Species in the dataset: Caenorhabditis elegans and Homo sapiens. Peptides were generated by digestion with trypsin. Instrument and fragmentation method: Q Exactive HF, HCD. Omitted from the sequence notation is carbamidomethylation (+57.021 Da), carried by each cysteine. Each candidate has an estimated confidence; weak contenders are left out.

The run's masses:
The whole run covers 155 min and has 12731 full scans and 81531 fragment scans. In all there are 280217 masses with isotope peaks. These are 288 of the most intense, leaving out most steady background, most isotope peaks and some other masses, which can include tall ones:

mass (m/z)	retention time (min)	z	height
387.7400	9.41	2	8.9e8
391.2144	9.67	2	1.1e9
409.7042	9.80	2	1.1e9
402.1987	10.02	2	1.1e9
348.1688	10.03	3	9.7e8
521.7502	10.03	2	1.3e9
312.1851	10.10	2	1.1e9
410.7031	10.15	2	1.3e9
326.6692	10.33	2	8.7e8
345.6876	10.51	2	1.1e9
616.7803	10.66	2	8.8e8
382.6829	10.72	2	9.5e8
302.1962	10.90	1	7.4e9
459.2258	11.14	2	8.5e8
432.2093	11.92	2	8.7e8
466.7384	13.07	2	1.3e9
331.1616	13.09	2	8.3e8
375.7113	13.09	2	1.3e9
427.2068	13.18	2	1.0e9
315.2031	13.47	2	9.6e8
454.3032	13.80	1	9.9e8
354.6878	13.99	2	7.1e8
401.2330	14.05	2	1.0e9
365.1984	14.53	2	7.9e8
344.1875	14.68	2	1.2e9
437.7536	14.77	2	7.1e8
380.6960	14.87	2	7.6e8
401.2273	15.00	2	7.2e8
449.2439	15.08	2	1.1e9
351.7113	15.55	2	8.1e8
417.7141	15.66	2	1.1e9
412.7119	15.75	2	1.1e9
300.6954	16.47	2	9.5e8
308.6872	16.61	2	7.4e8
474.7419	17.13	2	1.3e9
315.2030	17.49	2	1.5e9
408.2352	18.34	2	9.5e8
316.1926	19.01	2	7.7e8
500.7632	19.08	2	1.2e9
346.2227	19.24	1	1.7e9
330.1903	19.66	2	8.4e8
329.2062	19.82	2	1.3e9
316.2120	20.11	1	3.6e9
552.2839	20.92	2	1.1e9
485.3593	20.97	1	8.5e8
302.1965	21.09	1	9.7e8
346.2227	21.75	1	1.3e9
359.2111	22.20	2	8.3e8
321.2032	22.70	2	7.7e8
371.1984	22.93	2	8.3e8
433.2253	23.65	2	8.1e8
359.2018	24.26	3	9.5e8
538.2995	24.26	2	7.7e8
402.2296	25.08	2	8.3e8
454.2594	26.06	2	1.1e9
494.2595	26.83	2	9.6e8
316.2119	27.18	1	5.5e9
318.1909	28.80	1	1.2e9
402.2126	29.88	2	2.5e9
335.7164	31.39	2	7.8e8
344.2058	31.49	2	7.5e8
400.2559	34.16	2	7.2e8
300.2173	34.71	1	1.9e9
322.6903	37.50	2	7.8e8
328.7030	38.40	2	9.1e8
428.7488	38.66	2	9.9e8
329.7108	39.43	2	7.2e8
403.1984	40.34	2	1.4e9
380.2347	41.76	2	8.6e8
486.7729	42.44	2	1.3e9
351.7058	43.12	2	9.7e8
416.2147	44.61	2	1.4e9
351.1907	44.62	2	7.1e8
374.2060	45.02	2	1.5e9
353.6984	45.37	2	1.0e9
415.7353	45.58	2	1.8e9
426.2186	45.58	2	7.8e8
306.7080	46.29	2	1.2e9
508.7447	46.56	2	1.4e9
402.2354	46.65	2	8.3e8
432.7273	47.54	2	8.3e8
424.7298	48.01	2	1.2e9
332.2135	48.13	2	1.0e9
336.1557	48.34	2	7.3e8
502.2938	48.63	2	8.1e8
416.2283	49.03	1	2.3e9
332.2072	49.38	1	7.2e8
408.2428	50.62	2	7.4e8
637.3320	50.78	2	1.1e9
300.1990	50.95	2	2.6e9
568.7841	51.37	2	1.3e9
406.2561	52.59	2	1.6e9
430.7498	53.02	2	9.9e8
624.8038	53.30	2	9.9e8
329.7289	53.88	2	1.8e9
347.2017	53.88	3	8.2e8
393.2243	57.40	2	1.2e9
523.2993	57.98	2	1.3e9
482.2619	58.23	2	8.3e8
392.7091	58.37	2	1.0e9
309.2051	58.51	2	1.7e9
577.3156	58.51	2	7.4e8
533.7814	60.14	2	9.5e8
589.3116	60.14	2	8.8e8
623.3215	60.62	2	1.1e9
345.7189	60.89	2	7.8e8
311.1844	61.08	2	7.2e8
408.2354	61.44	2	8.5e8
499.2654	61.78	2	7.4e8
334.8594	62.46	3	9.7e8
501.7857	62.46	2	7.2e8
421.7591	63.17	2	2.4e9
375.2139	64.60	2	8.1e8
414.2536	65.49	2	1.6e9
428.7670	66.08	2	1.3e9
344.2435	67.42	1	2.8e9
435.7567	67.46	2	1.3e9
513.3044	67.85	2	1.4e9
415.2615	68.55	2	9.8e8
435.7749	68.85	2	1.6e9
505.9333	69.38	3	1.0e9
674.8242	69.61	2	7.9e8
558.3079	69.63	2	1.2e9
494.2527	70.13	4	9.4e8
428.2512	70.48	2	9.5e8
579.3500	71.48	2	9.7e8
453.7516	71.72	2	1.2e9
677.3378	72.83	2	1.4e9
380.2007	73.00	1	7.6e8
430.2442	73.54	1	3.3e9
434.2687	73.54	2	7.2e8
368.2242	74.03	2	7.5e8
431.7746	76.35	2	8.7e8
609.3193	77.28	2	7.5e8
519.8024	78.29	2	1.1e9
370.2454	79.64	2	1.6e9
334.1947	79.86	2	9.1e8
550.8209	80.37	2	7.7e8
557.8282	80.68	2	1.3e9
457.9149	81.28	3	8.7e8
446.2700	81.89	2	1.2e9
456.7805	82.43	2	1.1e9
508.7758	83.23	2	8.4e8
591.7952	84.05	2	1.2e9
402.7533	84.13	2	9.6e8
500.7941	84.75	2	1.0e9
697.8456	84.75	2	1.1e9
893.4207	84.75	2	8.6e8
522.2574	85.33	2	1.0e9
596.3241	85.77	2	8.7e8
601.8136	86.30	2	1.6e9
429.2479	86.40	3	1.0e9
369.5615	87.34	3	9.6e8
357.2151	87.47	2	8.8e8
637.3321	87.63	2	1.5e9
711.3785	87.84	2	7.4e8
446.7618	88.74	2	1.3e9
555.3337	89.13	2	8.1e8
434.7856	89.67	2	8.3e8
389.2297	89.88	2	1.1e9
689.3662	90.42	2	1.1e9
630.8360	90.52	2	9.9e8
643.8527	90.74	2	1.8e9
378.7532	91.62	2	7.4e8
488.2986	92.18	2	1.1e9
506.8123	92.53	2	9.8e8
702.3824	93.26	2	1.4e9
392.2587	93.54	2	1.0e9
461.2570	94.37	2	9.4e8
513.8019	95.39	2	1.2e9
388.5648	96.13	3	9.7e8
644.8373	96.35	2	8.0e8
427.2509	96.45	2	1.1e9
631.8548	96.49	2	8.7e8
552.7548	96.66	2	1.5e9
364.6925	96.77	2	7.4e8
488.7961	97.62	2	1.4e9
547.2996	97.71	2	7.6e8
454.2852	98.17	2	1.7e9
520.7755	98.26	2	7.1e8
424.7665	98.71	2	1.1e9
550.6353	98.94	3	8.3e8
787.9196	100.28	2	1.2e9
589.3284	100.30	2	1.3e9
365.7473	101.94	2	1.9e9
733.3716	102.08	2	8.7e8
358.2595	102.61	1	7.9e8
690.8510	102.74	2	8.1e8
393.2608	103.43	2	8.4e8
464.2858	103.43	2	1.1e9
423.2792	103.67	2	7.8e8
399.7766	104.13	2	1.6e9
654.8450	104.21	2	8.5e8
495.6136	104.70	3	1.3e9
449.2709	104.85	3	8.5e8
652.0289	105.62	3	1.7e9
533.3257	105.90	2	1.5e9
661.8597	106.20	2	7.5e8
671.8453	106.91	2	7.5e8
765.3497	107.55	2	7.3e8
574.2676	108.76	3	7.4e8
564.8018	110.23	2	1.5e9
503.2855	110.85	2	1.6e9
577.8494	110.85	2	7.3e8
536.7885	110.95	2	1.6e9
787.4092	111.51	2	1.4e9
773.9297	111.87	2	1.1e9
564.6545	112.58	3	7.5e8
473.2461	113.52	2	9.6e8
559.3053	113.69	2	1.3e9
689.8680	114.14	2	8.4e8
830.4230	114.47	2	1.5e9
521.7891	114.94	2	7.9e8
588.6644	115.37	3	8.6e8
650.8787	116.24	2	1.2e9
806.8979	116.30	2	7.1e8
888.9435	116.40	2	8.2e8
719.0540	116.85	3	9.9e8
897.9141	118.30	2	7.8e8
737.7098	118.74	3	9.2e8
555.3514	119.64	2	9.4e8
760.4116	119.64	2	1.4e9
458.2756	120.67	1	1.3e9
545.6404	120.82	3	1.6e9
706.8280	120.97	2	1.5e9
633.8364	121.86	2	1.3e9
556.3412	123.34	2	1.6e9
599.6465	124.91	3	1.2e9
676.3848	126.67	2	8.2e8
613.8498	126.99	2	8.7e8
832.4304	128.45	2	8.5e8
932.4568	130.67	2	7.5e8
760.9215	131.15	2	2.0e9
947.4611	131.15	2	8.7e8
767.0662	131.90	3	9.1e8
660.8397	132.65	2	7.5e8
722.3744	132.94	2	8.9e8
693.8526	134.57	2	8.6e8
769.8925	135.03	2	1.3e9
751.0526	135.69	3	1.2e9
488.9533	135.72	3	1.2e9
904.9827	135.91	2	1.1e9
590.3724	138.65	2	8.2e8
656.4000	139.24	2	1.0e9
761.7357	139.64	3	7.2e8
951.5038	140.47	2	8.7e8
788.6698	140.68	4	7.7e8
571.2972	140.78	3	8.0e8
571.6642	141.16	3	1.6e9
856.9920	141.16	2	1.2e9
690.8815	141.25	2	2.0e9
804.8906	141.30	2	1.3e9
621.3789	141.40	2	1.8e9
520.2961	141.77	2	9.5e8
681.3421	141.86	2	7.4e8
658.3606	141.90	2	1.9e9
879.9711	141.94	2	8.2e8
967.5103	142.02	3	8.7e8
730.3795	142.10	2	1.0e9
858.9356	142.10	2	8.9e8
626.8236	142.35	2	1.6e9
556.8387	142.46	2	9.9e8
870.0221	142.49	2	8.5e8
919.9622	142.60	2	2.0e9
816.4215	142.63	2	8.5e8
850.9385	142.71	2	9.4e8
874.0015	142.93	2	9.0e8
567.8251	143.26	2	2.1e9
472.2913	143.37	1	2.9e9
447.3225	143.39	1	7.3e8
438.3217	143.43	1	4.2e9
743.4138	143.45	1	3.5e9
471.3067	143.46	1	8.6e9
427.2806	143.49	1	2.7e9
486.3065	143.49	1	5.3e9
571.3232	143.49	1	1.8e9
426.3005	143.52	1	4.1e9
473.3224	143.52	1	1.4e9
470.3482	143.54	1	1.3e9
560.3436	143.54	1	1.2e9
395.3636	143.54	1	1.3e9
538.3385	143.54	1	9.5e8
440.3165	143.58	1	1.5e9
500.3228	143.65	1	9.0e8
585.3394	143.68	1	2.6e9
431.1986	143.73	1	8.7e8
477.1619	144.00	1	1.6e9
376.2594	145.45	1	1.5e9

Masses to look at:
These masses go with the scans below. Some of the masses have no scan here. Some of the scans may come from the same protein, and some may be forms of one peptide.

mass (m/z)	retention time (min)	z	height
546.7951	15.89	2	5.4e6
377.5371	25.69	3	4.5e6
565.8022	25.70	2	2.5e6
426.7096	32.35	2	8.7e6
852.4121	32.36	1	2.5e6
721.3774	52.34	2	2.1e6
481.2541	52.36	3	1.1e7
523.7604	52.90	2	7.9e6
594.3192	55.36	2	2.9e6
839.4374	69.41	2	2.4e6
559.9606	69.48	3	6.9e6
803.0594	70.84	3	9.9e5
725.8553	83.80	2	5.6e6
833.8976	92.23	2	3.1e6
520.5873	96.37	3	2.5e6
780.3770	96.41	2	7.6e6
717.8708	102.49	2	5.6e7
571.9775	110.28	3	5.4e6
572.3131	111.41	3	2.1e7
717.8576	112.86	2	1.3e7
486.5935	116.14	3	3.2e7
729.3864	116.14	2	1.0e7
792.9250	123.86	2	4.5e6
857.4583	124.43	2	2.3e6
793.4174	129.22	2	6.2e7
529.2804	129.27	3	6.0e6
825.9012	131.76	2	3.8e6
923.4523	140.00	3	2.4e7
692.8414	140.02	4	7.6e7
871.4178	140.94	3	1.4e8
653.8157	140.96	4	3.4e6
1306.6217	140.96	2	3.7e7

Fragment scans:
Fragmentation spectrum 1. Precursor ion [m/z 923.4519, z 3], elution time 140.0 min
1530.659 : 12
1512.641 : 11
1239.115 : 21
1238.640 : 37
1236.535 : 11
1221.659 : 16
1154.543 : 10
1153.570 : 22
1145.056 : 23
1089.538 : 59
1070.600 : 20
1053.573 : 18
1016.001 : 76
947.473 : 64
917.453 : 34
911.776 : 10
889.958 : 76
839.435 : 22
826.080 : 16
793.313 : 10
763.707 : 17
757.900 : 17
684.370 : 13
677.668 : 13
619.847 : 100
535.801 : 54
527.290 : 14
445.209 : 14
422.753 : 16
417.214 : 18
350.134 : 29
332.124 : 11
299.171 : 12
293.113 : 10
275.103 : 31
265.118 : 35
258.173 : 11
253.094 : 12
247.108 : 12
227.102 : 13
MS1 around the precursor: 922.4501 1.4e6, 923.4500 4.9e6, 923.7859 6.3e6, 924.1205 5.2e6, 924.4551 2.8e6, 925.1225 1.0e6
Ion assignments: 258.17: y4^2+ | 422.75: y7^2+ +VTE | 1070.60: y9 +PE | 535.80: y9^2+ | 619.85: y11^2+ +PA | 684.37: y12^2+ +E | 757.90: y13^2+ +F | 839.44: y14^2+ +Y | 889.96: y15^2+ +T | 947.47: y16^2+ +D | 1016.00: y17^2+ +H | 1089.54: y18^2+ +F | 1153.57: y19^2+ +Q | 826.08: y21^3+ +GL | 293.11: b2 +EY | 350.13: b3 +G | 1530.66: b12 | 1053.57: y9-NH3 | 527.29: y9-NH3^2+ | 1221.66: y11-NH3 | 1145.06: y19-NH3^2+ | 275.10: b2-H2O | 332.12: b3-H2O | 445.21: b4-H2O | 1236.54: b10-H2O | 1512.64: b12-H2O | 265.12: a2 | 917.45: precursor-H2O^3+ | 227.10: internal-EP | 253.09: internal-HD | 299.17: internal-GLQ
Candidates, best first: {"EYGLQFHDTYFEPAPEVTEALRR": "99%"}
Source protein: Cytochrome b-c1 complex subunit 7 (CELE_T02H6.11, Q9N5E4)

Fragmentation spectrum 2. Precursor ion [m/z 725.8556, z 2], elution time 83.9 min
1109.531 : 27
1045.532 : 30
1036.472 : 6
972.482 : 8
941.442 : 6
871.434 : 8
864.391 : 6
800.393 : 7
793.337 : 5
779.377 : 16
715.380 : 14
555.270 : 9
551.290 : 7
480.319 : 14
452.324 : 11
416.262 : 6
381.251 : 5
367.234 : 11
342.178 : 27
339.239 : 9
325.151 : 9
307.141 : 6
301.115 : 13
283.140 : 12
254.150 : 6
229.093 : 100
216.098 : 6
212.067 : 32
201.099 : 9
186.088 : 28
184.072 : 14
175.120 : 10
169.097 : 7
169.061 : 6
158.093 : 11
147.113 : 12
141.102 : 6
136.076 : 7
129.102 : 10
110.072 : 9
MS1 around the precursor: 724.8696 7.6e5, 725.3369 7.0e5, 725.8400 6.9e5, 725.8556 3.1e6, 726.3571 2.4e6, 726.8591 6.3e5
Ion assignments: 147.11: y1 +K | 551.29: y5 | 941.44: y8 +NFE | 1109.53: y10 +PA | 555.27: y10^2+ | 229.09: b2 +NN | 342.18: b3 +L | 129.10: y1-H2O | 1045.53: y10-CH4SO | 212.07: b2-NH3 | 325.15: b3-NH3 | 201.10: a2 | 141.10: internal-PA-CO | 158.09: internal-AN-CO | 169.10: internal-PA | 186.09: internal-AN | 283.14: internal-PAN
Candidates, best first: {"NNLPANFESM(ox)VAK": "90%"}
Source protein: Guanine nucleotide-binding protein-like 3 homolog (nst-1, Q21086)

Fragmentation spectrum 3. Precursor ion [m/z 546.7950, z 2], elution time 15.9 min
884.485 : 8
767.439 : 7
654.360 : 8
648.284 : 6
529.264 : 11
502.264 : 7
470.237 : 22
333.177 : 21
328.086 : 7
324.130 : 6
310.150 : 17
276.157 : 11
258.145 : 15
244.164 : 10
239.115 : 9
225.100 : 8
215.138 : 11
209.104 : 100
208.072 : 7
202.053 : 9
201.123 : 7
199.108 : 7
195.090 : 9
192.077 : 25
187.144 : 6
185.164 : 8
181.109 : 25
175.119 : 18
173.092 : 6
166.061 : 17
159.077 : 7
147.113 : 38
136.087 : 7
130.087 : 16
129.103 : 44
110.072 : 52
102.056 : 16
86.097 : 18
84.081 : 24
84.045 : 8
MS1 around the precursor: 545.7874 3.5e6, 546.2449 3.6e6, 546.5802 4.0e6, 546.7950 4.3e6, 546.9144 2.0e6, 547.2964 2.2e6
Ion assignments: nothing assigned
Candidates, best first: no peptide assigned

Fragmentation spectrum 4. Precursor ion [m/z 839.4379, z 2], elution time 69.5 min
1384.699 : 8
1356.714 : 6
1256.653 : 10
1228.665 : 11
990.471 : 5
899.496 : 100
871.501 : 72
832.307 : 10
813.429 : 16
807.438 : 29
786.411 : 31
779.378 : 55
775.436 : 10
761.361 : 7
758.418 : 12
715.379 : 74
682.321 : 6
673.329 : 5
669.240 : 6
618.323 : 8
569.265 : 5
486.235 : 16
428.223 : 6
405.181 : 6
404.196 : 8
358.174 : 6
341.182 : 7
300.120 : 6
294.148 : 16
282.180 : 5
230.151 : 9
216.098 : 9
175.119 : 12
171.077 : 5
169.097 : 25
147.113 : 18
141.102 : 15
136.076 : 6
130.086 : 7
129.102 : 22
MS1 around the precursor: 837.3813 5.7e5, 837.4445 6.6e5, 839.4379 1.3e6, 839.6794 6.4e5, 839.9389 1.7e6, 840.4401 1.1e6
Ion assignments: 147.11: y1 +K | 294.15: y2 +M(ox) | 682.32: y5 +PYQ | 779.38: y6 +P | 428.22: b4 | 673.33: b7 +TSG | 786.41: b8 +L | 899.50: b9 +I | 1256.65: b12 +PPY | 129.10: y1-H2O | 130.09: y1-NH3 | 230.15: y2-CH4SO | 404.20: y3-H2O | 405.18: y3-NH3 | 618.32: y5-CH4SO | 715.38: y6-CH4SO | 758.42: a8 | 871.50: a9 | 1228.67: a12 | 807.44: precursor-CH4SO^2+ | 358.17: internal-PPY | 486.24: internal-PPYQ | 136.08: imm Y
Candidates, best first: {"ARAETSGLIPPYQM(ox)K": "99%"}
Source protein: Cytochrome b-c1 complex subunit 7 (CELE_T02H6.11, Q9N5E4)

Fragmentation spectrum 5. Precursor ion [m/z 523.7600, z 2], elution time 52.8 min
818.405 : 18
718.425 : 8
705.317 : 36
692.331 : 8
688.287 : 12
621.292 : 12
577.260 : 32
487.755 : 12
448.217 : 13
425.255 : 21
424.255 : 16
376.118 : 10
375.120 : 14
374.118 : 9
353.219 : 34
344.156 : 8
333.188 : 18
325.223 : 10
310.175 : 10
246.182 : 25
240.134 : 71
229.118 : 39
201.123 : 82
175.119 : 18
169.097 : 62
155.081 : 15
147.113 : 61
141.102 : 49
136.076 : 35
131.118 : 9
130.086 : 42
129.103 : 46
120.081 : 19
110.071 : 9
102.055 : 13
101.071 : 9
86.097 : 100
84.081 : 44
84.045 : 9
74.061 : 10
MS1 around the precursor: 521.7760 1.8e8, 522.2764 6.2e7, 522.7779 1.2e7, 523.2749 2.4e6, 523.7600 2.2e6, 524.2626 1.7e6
Ion assignments: 175.12: y1 +R | 333.19: y3 +AS | 448.22: y4 +D | 577.26: y5 +E | 705.32: y6 +Q | 818.41: y7 +L | 229.12: b2 +DL | 688.29: y6-NH3 | 344.16: y6-H2O^2+ | 201.12: a2 | 84.05: imm E-H2O | 86.10: imm L/I | 101.07: imm Q | 102.06: imm E
Candidates, best first: {"DLLQEDASR": "99%"}
Source protein: CCHC-type domain-containing protein (egc-2, Q18244)

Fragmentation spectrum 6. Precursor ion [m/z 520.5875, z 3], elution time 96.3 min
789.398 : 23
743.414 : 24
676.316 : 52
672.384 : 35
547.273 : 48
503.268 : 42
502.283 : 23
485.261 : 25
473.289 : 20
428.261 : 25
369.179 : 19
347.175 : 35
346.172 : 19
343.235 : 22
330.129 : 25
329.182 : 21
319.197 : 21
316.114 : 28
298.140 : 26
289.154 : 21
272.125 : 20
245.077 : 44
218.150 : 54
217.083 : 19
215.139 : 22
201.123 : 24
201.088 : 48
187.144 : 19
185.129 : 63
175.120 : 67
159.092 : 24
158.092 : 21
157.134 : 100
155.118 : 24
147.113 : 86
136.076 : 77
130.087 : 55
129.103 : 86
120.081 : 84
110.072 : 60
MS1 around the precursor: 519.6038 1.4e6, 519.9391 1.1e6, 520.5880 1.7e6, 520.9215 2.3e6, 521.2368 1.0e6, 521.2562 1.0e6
Ion assignments: 147.11: y1 +K | 218.15: y2 +A | 547.27: y5 +AEE | 676.32: y6 +E | 789.40: y7 +L | 185.13: b2 +AL | 129.10: y1-H2O | 130.09: y1-NH3 | 201.12: y2-NH3 | 329.18: y3-H2O | 157.13: a2 | 272.13: internal-AEA | 316.11: internal-DEA | 330.13: internal-EAE
Candidates, best first: {"ALDEAEAALEAEEAK": "90%"}
Source protein: Myosin-3 (myo-3, P12844)

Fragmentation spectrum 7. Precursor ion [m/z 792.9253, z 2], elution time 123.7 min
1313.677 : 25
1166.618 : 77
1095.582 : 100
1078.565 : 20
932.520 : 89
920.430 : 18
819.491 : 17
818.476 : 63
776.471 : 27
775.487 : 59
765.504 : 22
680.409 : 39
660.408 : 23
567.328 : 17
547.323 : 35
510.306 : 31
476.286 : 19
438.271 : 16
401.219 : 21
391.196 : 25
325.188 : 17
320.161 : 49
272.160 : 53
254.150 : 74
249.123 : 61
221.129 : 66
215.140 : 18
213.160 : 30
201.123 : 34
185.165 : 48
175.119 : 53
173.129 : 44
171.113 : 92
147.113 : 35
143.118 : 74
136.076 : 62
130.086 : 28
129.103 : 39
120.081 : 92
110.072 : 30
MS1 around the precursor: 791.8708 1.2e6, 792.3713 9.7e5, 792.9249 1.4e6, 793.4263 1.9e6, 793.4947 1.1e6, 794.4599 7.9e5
Ion assignments: 175.12: y1 +R | 476.29: y4 +STL | 547.32: y5 +A | 660.41: y6 +I | 818.48: y8 +GT | 932.52: y9 +N | 1095.58: y10 +Y | 1166.62: y11 +A | 1313.68: y12 +F | 171.11: b2 +AV | 272.16: b3 +T | 1078.57: y10-NH3 | 254.15: b3-H2O | 401.22: b4-H2O | 143.12: a2 | 173.13: internal-VT-CO | 201.12: internal-VT | 215.14: internal-TI | 221.13: internal-TF-CO | 249.12: internal-TF | 320.16: internal-TFA | 120.08: imm F | 136.08: imm Y
Candidates, best first: {"AVTFAYNGTIASTLR": "99%"}
Source protein: Cytochrome b-c1 complex subunit 7 (CELE_T02H6.11, Q9N5E4)

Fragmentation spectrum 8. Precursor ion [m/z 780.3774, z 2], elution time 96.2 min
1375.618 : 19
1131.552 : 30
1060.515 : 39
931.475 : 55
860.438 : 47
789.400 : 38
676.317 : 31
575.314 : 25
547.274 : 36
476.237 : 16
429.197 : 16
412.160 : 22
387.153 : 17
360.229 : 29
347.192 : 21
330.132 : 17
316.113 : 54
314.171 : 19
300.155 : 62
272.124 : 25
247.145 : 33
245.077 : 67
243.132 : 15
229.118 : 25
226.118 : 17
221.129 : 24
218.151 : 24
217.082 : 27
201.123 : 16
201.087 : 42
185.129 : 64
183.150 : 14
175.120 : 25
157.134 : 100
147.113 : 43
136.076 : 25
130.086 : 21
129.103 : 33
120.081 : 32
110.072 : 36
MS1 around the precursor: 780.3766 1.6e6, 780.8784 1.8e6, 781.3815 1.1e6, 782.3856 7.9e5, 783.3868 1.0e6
The same neutral mass as scan 6, in a different charge state and at about the same time. The peaks in common include that scan's b2, y1, y2, y5, y6 and y7.
Ion assignments: 147.11: y1 +K | 218.15: y2 +A | 347.19: y3 +E | 476.24: y4 +E | 547.27: y5 +A | 676.32: y6 +E | 789.40: y7 +L | 860.44: y8 +A | 931.48: y9 +A | 1060.52: y10 +E | 1131.55: y11 +A | 1375.62: y13 +DE | 185.13: b2 +AL | 300.16: b3 +D | 429.20: b4 +E | 129.10: y1-H2O | 130.09: y1-NH3 | 201.12: y2-NH3 | 157.13: a2 | 201.09: internal-EA | 217.08: internal-DE-CO | 229.12: internal-LD | 243.13: internal-LE | 245.08: internal-DE | 272.12: internal-AEA | 314.17: internal-ALE | 316.11: internal-DEA | 330.13: internal-EAE
Candidates, best first: {"ALDEAEAALEAEEAK": "99%"}
Source protein: Myosin-3 (myo-3, P12844)

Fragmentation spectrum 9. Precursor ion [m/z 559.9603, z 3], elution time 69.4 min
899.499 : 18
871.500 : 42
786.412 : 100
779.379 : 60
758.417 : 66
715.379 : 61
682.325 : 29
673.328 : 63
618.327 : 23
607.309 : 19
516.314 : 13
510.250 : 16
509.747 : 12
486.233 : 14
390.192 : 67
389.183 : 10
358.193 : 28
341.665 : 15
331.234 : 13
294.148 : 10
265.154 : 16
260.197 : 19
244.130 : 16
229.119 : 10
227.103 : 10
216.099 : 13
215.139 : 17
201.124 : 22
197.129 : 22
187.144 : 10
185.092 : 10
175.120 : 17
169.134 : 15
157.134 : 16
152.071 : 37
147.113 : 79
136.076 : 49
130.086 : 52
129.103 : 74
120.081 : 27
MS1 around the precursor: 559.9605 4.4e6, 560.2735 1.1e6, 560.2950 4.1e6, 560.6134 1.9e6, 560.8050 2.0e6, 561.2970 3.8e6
The same neutral mass as scan 4, at another charge and at about the same time. The peaks in common include scan 4's b7, b8, b9, y1, y2, y5 and y6.
Ion assignments: 147.11: y1 +K | 294.15: y2 +M(ox) | 682.33: y5 +PYQ | 341.67: y5^2+ | 779.38: y6 +P | 390.19: y6^2+ | 673.33: b7 | 786.41: b8 +L | 899.50: b9 +I | 129.10: y1-H2O | 130.09: y1-NH3 | 618.33: y5-CH4SO | 715.38: y6-CH4SO | 358.19: y6-CH4SO^2+ | 758.42: a8 | 871.50: a9 | 389.18: internal-PYQ | 486.23: internal-PPYQ | 136.08: imm Y
Candidates, best first: {"ARAETSGLIPPYQM(ox)K": "90%"}
Source protein: Cytochrome b-c1 complex subunit 7 (CELE_T02H6.11, Q9N5E4)

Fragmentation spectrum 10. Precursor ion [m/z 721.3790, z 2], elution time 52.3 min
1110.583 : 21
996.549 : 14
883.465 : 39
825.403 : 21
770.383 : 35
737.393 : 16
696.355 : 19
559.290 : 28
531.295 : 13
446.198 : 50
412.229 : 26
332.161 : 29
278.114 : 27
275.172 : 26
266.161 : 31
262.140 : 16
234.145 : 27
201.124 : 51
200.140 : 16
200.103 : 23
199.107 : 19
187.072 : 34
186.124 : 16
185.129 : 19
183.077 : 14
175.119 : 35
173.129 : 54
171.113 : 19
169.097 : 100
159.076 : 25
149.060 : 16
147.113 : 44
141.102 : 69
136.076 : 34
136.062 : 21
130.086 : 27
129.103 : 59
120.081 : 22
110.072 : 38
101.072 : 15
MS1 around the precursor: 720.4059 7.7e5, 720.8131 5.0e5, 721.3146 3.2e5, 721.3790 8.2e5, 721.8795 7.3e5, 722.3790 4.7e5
Ion assignments: 275.17: y2 +KQ | 412.23: y3 +H | 770.38: y6 +TEQ | 883.47: y7 +I | 996.55: y8 +I | 1110.58: y9 +N | 169.10: b2 +PA | 332.16: b3 +Y | 559.29: b5 +NI | 141.10: a2 | 531.30: a5 | 266.16: internal-HK | 278.11: internal-YN | 101.07: imm Q | 110.07: imm H | 136.08: imm Y
Candidates, best first: {"PAYNIITEQHKQ": "99%"}
Source protein: MICOS complex subunit Mic10 (F54A3.5, Q9N4K0)

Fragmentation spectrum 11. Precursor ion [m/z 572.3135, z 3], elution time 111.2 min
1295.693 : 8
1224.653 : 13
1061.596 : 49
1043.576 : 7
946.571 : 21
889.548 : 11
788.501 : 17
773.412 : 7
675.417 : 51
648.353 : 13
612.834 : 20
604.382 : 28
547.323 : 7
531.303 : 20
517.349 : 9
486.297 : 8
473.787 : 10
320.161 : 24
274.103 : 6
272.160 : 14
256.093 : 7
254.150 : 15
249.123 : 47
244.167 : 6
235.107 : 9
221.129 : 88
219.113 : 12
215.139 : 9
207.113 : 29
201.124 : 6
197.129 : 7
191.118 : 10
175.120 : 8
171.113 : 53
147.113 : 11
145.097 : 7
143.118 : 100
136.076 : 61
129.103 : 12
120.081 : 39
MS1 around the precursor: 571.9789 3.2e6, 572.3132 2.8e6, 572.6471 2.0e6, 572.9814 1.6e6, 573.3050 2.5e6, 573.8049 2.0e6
Ion assignments: 147.11: y1 +K | 517.35: y4 +TLR | 604.38: y5 +S | 675.42: y6 +A | 788.50: y7 +I | 889.55: y8 +T | 946.57: y9 +G | 473.79: y9^2+ | 1061.60: y10 +N(deam) | 531.30: y10^2+ | 1224.65: y11 +Y | 612.83: y11^2+ | 1295.69: y12 +A | 648.35: y12^2+ | 171.11: b2 +AV | 272.16: b3 +T | 129.10: y1-H2O | 254.15: b3-H2O | 143.12: a2 | 244.17: a3 | 191.12: internal-FA-CO | 197.13: internal-TI-H2O | 201.12: internal-VT | 207.11: internal-AY-CO | 215.14: internal-TI | 219.11: internal-FA | 221.13: internal-TF-CO | 235.11: internal-AY | 249.12: internal-TF | 256.09: internal-N(deam)GT-H2O | 274.10: internal-N(deam)GT | 320.16: internal-TFA | 120.08: imm F | 136.08: imm Y
Candidates, best first: {"AVTFAYN(deam)GTIASTLRK at M+1": "90%"}
Source protein: Cytochrome b-c1 complex subunit 7 (CELE_T02H6.11, Q9N5E4)

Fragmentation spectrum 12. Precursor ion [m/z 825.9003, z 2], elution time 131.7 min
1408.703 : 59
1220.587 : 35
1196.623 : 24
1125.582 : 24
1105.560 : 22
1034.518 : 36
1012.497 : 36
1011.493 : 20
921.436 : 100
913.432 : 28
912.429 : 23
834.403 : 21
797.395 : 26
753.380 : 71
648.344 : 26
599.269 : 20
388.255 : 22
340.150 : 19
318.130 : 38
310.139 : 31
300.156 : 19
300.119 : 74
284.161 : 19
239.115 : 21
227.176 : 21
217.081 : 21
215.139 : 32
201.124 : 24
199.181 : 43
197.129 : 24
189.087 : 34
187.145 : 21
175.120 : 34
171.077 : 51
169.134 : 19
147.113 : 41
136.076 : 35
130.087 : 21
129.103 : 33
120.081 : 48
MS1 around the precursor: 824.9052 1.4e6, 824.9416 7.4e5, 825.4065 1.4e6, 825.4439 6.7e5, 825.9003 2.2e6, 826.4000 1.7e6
Ion assignments: 147.11: y1 +K | 388.26: y3 +QI | 648.34: y5 +ME | 834.40: y7 +AD | 921.44: y8 +S | 1034.52: y9 +I | 1105.56: y10 +A | 1220.59: y11 +D | 189.09: b2 +TS | 318.13: b3 +E | 129.10: y1-H2O | 130.09: y1-NH3 | 171.08: b2-H2O | 300.12: b3-H2O | 599.27: b6-H2O | 201.12: internal-IS | 217.08: internal-SE | 300.16: internal-LDA
Candidates, best first: {"TSELDAISADMEQIK": "99%"}
Source protein: Probable prefoldin subunit 4 (pfd-4, Q17435)

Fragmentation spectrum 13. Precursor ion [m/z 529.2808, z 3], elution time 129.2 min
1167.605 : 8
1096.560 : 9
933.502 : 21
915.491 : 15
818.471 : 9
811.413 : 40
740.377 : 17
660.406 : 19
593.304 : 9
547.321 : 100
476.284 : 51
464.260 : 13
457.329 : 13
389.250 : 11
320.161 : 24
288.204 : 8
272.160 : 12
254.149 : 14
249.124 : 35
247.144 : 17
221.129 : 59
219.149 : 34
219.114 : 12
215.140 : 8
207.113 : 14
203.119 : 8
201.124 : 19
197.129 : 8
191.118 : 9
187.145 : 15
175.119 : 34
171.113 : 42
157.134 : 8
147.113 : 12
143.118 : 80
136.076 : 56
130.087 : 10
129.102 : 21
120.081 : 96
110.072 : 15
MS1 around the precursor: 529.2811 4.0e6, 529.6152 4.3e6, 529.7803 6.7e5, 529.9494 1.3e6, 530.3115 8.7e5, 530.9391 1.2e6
Relative to scan 7, this peptide measures about 0.98 Da heavier. Recurring here: scan 7's b2, b3, y1, y4, y5, y6 and y8. Shifted by that mass: scan 7's y9 to 933.50, y10 to 1096.56, y11 to 1167.61.
Ion assignments: 175.12: y1 +R | 288.20: y2 +L | 389.25: y3 +T | 476.28: y4 +S | 547.32: y5 +A | 660.41: y6 +I | 818.47: y8 +GT | 933.50: y9 +N(deam) | 1096.56: y10 +Y | 1167.61: y11 +A | 171.11: b2 +AV | 272.16: b3 +T | 915.49: y9-H2O | 254.15: b3-H2O | 143.12: a2 | 187.15: internal-TI-CO | 191.12: internal-FA-CO | 197.13: internal-TI-H2O | 201.12: internal-VT | 215.14: internal-TI | 219.11: internal-FA | 221.13: internal-TF-CO | 249.12: internal-TF | 320.16: internal-TFA | 120.08: imm F | 136.08: imm Y
Candidates, best first: {"AVTFAYN(deam)GTIASTLR": "98%"}
Source protein: Cytochrome b-c1 complex subunit 7 (CELE_T02H6.11, Q9N5E4)

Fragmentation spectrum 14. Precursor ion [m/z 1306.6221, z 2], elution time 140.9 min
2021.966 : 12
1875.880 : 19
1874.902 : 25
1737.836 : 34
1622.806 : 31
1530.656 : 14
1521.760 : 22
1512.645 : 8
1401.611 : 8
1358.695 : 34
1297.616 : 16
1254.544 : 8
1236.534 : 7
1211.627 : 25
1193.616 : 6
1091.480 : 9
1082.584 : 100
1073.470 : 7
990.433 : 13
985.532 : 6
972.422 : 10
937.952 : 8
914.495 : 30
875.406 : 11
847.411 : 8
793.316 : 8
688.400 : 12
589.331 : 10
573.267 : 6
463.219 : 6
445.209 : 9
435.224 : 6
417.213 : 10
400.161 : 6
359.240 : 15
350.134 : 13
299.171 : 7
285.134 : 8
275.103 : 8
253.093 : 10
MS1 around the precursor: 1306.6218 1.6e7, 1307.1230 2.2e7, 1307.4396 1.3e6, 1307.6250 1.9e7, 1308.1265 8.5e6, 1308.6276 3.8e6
Compared with scan 1, this peptide measures about 156.10 Da lighter. The peaks in common include that scan's b3 and b12. Shifted by that mass, divided by the ion's charge: that scan's y9 to 914.50 (y8 here), y17^2+ to 937.95 (y16^2+ here).
Ion assignments: 359.24: y3 +ALR | 589.33: y5 +TE | 688.40: y6 +V | 914.50: y8 +PE | 985.53: y9 +A | 1082.58: y10 +P | 1211.63: y11 +E | 1358.70: y12 +F | 1521.76: y13 +Y | 1622.81: y14 +T | 1737.84: y15 +D | 1874.90: y16 +H | 937.95: y16^2+ | 2021.97: y17 +F | 350.13: b3 +EYG | 463.22: b4 +L | 875.41: b7 +QFH | 990.43: b8 +D | 1091.48: b9 +T | 1254.54: b10 +Y | 1401.61: b11 +F | 1530.66: b12 +E | 1193.62: y11-H2O | 275.10: b2-H2O | 445.21: b4-H2O | 573.27: b5-H2O | 972.42: b8-H2O | 1073.47: b9-H2O | 1236.53: b10-H2O | 1512.65: b12-H2O | 435.22: a4 | 847.41: a7 | 1297.62: precursor-H2O^2+ | 253.09: internal-HD | 285.13: internal-FH | 299.17: internal-GLQ | 400.16: internal-FHD
Candidates, best first: {"EYGLQFHDTYFEPAPEVTEALR": "99%"}
Source protein: Cytochrome b-c1 complex subunit 7 (CELE_T02H6.11, Q9N5E4)

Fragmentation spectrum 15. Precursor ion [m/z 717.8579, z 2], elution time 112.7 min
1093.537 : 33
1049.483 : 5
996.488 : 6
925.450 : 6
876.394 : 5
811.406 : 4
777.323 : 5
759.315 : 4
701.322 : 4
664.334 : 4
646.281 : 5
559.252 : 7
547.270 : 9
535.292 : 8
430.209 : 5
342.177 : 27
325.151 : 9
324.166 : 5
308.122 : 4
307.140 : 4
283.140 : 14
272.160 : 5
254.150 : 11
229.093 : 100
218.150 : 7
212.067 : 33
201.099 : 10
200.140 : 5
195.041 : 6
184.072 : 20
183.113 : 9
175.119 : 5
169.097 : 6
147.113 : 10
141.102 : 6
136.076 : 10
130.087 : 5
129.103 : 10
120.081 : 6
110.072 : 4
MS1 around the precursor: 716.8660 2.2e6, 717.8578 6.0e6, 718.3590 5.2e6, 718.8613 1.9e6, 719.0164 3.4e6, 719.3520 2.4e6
Against scan 2, this peptide measures about 16.00 Da lighter. Recurring here: that scan's b2, b3 and y1. Moved by the same mass, divided by the ion's charge: scan 2's y5 to 535.29, y8 to 925.45, y10 to 1093.54, y10^2+ to 547.27.
Ion assignments: 147.11: y1 +K | 218.15: y2 +A | 535.29: y5 +SMV | 664.33: y6 +E | 811.41: y7 +F | 925.45: y8 +N | 996.49: y9 +A | 1093.54: y10 +P | 547.27: y10^2+ | 229.09: b2 +NN | 342.18: b3 +L | 129.10: y1-H2O | 130.09: y1-NH3 | 200.14: y2-H2O | 212.07: b2-NH3 | 324.17: b3-H2O | 325.15: b3-NH3 | 201.10: a2 | 141.10: internal-PA-CO | 169.10: internal-PA | 283.14: internal-PAN | 430.21: internal-PANF | 559.25: internal-PANFE | 646.28: internal-PANFES | 120.08: imm F
Candidates, best first: {"NNLPANFESMVAK": "99%"}
Source protein: Guanine nucleotide-binding protein-like 3 homolog (nst-1, Q21086)

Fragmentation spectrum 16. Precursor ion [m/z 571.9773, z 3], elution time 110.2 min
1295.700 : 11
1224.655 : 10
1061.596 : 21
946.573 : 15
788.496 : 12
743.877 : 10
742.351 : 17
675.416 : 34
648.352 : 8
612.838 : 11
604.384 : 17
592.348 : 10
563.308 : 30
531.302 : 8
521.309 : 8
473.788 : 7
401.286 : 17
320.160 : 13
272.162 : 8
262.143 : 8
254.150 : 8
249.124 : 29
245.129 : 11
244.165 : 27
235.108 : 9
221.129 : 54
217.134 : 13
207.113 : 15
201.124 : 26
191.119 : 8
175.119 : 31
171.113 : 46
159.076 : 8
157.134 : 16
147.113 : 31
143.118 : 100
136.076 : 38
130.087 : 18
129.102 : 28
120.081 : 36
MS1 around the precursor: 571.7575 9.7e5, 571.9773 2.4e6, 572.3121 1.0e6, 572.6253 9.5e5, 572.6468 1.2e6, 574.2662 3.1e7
Relative to scan 13, the neutral mass is about 128.09 Da heavier. Shared peaks include that scan's b2 and b3. Moved by the same mass: that scan's y4 to 604.38 (y5 here), y5 to 675.42 (y6 here), y6 to 788.50 (y7 here), y8 to 946.57 (y9 here), y9 to 1061.60 (y10 here).
Ion assignments: 147.11: y1 +K | 604.38: y5 | 675.42: y6 +A | 788.50: y7 +I | 946.57: y9 +GT | 473.79: y9^2+ | 1061.60: y10 +N(deam) | 531.30: y10^2+ | 1224.66: y11 +Y | 612.84: y11^2+ | 1295.70: y12 +A | 648.35: y12^2+ | 171.11: b2 +AV | 272.16: b3 +T | 129.10: y1-H2O | 130.09: y1-NH3 | 254.15: b3-H2O | 143.12: a2 | 244.17: a3 | 159.08: internal-GT | 201.12: internal-VT | 207.11: internal-AY-CO | 221.13: internal-TF-CO | 235.11: internal-AY | 249.12: internal-TF | 320.16: internal-TFA | 120.08: imm F | 136.08: imm Y
Candidates, best first: {"AVTFAYN(deam)GTIASTLRK": "99%"}
Source protein: Cytochrome b-c1 complex subunit 7 (CELE_T02H6.11, Q9N5E4)

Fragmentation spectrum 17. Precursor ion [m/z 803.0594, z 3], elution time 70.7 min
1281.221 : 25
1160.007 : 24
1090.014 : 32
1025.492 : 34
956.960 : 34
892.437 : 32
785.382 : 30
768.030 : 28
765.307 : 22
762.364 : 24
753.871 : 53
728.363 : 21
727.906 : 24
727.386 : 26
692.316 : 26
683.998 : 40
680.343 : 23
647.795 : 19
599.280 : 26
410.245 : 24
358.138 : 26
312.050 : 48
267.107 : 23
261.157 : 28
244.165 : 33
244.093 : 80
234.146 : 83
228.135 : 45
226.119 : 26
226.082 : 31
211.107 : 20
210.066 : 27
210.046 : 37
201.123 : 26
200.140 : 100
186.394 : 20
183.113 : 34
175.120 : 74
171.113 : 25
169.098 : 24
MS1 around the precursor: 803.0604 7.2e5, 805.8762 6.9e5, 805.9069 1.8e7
Ion assignments: 234.15: y2 +SK | 692.32: y6 | 728.36: y12^2+ | 892.44: y15^2+ +NTI | 956.96: y16^2+ +E | 1025.49: y17^2+ +H | 684.00: y17^3+ | 1090.01: y18^2+ +E | 228.14: b2 +NL | 211.11: b2-NH3 | 200.14: a2
Candidates, best first: {"NLEHENTILREHLDEEAESK at M+1": "90%"}
Source protein: Myosin-3 (myo-3, P12844)

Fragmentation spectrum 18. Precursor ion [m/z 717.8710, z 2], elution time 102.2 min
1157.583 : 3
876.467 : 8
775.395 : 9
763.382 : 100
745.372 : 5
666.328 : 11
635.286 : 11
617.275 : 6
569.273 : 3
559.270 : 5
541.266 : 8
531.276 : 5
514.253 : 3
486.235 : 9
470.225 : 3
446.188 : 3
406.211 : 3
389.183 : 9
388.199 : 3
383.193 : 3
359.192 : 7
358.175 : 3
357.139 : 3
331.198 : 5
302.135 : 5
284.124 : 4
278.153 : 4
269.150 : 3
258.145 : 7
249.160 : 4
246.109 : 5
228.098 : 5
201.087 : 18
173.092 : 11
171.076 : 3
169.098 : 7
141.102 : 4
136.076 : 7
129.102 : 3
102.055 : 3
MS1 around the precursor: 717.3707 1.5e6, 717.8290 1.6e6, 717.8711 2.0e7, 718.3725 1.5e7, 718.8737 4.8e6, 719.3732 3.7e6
Ion assignments: 278.15: y2 +MK | 406.21: y3 +Q | 569.27: y4 +Y | 666.33: y5 +P | 763.38: y6 +P | 876.47: y7 +I | 201.09: b2 +AE | 302.14: b3 +T | 446.19: b5 +SG | 559.27: b6 +L | 1157.58: b11 | 129.10: y1-H2O | 388.20: y3-H2O | 389.18: y3-NH3 | 284.12: b3-H2O | 541.27: b6-H2O | 173.09: a2 | 531.28: a6 | 228.10: internal-TSG-H2O | 246.11: internal-TSG | 258.15: internal-SGL | 358.18: internal-PPY | 359.19: internal-TSGL | 486.24: internal-PPYQ | 617.28: internal-PPYQM | 102.06: imm E | 136.08: imm Y
Candidates, best first: {"AETSGLIPPYQMK": "99%"}
Source protein: Cytochrome b-c1 complex subunit 7 (CELE_T02H6.11, Q9N5E4)

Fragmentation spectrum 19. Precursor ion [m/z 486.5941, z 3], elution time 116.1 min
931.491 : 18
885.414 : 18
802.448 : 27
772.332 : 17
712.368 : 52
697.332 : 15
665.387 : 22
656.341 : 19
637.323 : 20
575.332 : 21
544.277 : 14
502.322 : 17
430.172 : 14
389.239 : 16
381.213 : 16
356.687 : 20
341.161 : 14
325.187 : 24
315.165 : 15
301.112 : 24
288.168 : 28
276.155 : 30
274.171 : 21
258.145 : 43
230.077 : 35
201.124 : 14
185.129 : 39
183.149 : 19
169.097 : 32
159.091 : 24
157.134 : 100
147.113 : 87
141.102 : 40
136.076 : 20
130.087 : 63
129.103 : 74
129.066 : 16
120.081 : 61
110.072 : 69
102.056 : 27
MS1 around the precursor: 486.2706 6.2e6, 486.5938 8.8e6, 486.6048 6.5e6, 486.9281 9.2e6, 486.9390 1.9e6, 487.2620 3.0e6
Ion assignments: 147.11: y1 +K | 276.16: y2 +E | 389.24: y3 +L | 502.32: y4 +L | 665.39: y5 +Y | 802.45: y6 +H | 931.49: y7 +E | 637.32: y11^2+ | 185.13: b2 +LA | 656.34: b12^2+ | 129.10: y1-H2O | 130.09: y1-NH3 | 258.15: y2-H2O | 157.13: a2 | 129.07: internal-AG | 230.08: internal-GGD | 301.11: internal-AGGD | 430.17: internal-EHY | 102.06: imm E | 110.07: imm H | 136.08: imm Y
Candidates, best first: {"LAGGDIEHYLLEK": "99%"}
Source protein: Myosin-3 (myo-3, P12844)

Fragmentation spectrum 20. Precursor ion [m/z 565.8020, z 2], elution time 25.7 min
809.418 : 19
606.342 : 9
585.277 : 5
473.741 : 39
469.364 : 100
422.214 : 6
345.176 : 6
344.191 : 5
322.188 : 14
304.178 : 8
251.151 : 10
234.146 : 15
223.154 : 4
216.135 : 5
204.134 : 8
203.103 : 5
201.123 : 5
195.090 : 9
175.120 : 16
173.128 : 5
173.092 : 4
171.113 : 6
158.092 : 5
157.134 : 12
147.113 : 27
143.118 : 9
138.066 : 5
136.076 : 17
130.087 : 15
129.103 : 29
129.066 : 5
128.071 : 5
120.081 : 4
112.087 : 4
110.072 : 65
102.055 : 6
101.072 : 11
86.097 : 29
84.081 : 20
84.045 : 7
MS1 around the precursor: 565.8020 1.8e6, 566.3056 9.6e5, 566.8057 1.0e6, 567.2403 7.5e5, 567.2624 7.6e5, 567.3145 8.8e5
Ion assignments: 147.11: y1 +K | 234.15: y2 +S | 809.42: y8 | 473.74: y9^2+ +H | 322.19: b3 +ALH | 606.34: b7 | 129.10: y1-H2O | 130.09: y1-NH3 | 216.14: y2-H2O | 344.19: y3-H2O | 345.18: y3-NH3 | 304.18: b3-H2O | 157.13: a2 | 143.12: internal-GL-CO | 171.11: internal-GL | 195.09: internal-HG | 223.15: internal-LH-CO | 251.15: internal-LH | 84.05: imm Q-NH3 | 84.08: imm K-NH3 | 86.10: imm L/I | 101.07: imm Q | 110.07: imm H | 136.08: imm Y
Candidates, best first: {"ALHGGGLYQSK": "99%"}
Source protein: CCHC-type domain-containing protein (egc-2, Q18244)

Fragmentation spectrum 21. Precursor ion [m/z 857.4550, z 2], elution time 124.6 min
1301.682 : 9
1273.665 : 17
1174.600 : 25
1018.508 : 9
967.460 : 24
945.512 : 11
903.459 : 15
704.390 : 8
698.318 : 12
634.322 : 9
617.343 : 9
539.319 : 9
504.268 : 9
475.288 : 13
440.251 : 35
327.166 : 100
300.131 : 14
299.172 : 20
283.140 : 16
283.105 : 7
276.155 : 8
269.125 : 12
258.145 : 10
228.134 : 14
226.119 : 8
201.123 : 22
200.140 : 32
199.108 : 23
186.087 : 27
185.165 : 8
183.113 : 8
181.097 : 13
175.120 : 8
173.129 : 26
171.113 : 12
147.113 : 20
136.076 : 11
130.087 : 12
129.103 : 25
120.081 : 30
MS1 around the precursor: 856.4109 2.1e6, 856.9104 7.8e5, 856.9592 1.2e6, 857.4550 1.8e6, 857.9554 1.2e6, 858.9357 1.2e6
Ion assignments: 147.11: y1 +K | 475.29: y5 | 945.51: y9 | 1301.68: y12 +EQV | 186.09: b2 +GQ | 300.13: b3 +N | 129.10: y1-H2O | 130.09: y1-NH3 | 200.14: y2-H2O | 201.12: y2-NH3 | 283.11: b3-NH3
Candidates, best first: {"GQNLEQVNWAVSGLAK": "90%"}
Source protein: Myosin-3 (myo-3, P12844)

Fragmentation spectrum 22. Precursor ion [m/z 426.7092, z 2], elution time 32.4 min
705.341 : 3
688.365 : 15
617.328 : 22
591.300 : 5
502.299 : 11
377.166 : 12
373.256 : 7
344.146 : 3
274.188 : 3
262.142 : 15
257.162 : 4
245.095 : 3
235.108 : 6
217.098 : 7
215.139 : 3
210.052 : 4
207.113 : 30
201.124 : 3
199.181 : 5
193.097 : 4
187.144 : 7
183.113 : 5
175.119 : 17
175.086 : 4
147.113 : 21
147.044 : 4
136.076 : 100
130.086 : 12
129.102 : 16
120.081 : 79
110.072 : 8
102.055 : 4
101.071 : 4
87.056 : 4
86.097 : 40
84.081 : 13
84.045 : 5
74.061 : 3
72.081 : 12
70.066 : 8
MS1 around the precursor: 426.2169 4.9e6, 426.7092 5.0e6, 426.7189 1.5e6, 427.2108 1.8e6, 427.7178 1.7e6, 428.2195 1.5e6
Ion assignments: 147.11: y1 +K | 262.14: y2 +D | 377.17: y3 +D | 591.30: y5 +TL | 705.34: y6 +N | 129.10: y1-H2O | 130.09: y1-NH3 | 245.10: b2-NH3 | 344.15: internal-LDD | 74.06: imm T | 84.08: imm K-NH3 | 86.10: imm L/I | 87.06: imm N | 120.08: imm F
Candidates, best first: {"FNTLDDK": "98%"}
Source protein: Guanine nucleotide-binding protein-like 3 homolog (nst-1, Q21086)

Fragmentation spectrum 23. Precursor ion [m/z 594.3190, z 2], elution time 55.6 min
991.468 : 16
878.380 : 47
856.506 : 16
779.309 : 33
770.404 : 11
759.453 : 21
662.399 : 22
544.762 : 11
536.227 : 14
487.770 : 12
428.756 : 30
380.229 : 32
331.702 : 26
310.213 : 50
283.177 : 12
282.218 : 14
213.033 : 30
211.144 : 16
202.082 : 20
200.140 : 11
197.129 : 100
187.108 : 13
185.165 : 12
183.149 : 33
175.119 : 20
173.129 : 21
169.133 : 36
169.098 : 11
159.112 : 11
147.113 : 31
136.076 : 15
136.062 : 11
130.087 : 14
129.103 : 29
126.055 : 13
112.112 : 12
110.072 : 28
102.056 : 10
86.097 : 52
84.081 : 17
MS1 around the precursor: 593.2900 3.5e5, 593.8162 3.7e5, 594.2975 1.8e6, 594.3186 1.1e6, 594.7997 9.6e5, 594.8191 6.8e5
Ion assignments: 175.12: y1 +R | 283.18: y5^2+ | 662.40: y6 +P | 331.70: y6^2+ | 759.45: y7 +P | 380.23: y7^2+ | 856.51: y8 +P | 428.76: y8^2+ | 202.08: b2 +SN | 102.06: imm E
Candidates, best first: {"SNEPPPPPVPR at M+1": "85%"}

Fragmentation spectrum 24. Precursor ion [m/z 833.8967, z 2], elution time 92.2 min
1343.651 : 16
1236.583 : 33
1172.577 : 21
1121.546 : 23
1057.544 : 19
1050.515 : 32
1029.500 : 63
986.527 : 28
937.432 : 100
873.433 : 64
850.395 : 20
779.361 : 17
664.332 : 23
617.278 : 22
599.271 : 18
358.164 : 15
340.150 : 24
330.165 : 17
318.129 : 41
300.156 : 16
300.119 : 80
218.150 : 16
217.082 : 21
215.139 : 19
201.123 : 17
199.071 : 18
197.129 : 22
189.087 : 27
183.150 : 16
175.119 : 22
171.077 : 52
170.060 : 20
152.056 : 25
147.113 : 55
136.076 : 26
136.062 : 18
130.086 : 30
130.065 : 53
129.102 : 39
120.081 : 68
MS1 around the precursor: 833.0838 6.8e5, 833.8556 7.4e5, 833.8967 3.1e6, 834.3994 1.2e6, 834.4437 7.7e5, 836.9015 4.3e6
Compared with scan 12, the neutral mass is about 15.99 Da heavier. The peaks in common include that scan's b2, b3 and y1. Moved by the same mass: that scan's y5 to 664.33, y7 to 850.40, y8 to 937.43, y9 to 1050.52, y10 to 1121.55.
Ion assignments: 147.11: y1 +K | 664.33: y5 | 779.36: y6 +D | 850.40: y7 +A | 937.43: y8 +S | 1050.52: y9 +I | 1121.55: y10 +A | 1236.58: y11 +D | 189.09: b2 +TS | 318.13: b3 +E | 617.28: b6 +LDA | 129.10: y1-H2O | 130.09: y1-NH3 | 873.43: y8-CH4SO | 1172.58: y11-CH4SO | 171.08: b2-H2O | 300.12: b3-H2O | 599.27: b6-H2O | 199.07: internal-SE-H2O | 201.12: internal-IS | 217.08: internal-SE | 300.16: internal-LDA | 330.17: internal-SEL | 340.15: internal-ELD-H2O | 358.16: internal-ELD
Candidates, best first: {"TSELDAISADM(ox)EQIK": "99%"}
Source protein: Probable prefoldin subunit 4 (pfd-4, Q17435)

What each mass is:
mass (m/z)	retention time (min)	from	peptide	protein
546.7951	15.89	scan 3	unknown	-
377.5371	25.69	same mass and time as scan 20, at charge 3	ALHGGGLYQSK	egc-2
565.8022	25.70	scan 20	ALHGGGLYQSK	egc-2
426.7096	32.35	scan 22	FNTLDDK	nst-1
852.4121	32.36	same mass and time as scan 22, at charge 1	FNTLDDK	nst-1
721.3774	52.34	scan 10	PAYNIITEQHKQ	F54A3.5
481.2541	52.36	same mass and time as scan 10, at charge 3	PAYNIITEQHKQ	F54A3.5
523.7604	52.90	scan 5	DLLQEDASR	egc-2
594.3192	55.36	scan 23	SNEPPPPPVPR at M+1	-
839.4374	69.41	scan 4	ARAETSGLIPPYQM(ox)K	Cytochrome b-c1 complex subunit 7 (Q9N5E4)
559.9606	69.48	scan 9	ARAETSGLIPPYQM(ox)K	Cytochrome b-c1 complex subunit 7 (Q9N5E4)
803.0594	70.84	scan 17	NLEHENTILREHLDEEAESK at M+1	myo-3
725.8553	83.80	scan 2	NNLPANFESM(ox)VAK	nst-1
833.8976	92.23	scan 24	TSELDAISADM(ox)EQIK	pfd-4
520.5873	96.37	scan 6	ALDEAEAALEAEEAK	myo-3
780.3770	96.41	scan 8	ALDEAEAALEAEEAK	myo-3
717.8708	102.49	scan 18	AETSGLIPPYQMK	Cytochrome b-c1 complex subunit 7 (Q9N5E4)
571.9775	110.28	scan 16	AVTFAYN(deam)GTIASTLRK	Cytochrome b-c1 complex subunit 7 (Q9N5E4)
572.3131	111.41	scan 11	AVTFAYN(deam)GTIASTLRK at M+1	Cytochrome b-c1 complex subunit 7 (Q9N5E4)
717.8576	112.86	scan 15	NNLPANFESMVAK	nst-1
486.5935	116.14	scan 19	LAGGDIEHYLLEK	myo-3
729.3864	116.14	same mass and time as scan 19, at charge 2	LAGGDIEHYLLEK	myo-3
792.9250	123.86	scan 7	AVTFAYNGTIASTLR	Cytochrome b-c1 complex subunit 7 (Q9N5E4)
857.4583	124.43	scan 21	GQNLEQVNWAVSGLAK	myo-3
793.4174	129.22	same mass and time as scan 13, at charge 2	AVTFAYN(deam)GTIASTLR	Cytochrome b-c1 complex subunit 7 (Q9N5E4)
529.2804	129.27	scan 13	AVTFAYN(deam)GTIASTLR	Cytochrome b-c1 complex subunit 7 (Q9N5E4)
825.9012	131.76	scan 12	TSELDAISADMEQIK	pfd-4
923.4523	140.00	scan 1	EYGLQFHDTYFEPAPEVTEALRR	Cytochrome b-c1 complex subunit 7 (Q9N5E4)
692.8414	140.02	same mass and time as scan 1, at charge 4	EYGLQFHDTYFEPAPEVTEALRR	Cytochrome b-c1 complex subunit 7 (Q9N5E4)
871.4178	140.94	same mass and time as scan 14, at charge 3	EYGLQFHDTYFEPAPEVTEALR	Cytochrome b-c1 complex subunit 7 (Q9N5E4)
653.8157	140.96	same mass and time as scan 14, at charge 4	EYGLQFHDTYFEPAPEVTEALR	Cytochrome b-c1 complex subunit 7 (Q9N5E4)
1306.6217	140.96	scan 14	EYGLQFHDTYFEPAPEVTEALR	Cytochrome b-c1 complex subunit 7 (Q9N5E4)

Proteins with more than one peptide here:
- Scans 1, 4, 7, 9, 11, 13, 14, 16 and 18: 6 peptides of Cytochrome b-c1 complex subunit 7 (CELE_T02H6.11, Q9N5E4). These scans cover residues 9-24, 35-57 and 114-128 of its 130 residues.
- Scans 2, 15 and 22: 2 peptides of Guanine nucleotide-binding protein-like 3 homolog (nst-1, Q21086). These scans cover residues 93-105 and 126-132 of its 556 residues.
- Scans 5 and 20: 2 peptides of CCHC-type domain-containing protein (egc-2, Q18244). These scans cover residues 208-216 and 223-233 of its 386 residues.
- Scans 6, 8, 17, 19 and 21: 4 peptides of Myosin-3 (myo-3, P12844). These scans cover residues 261-273, 417-432, 1348-1367 and 1556-1570 of its 1969 residues.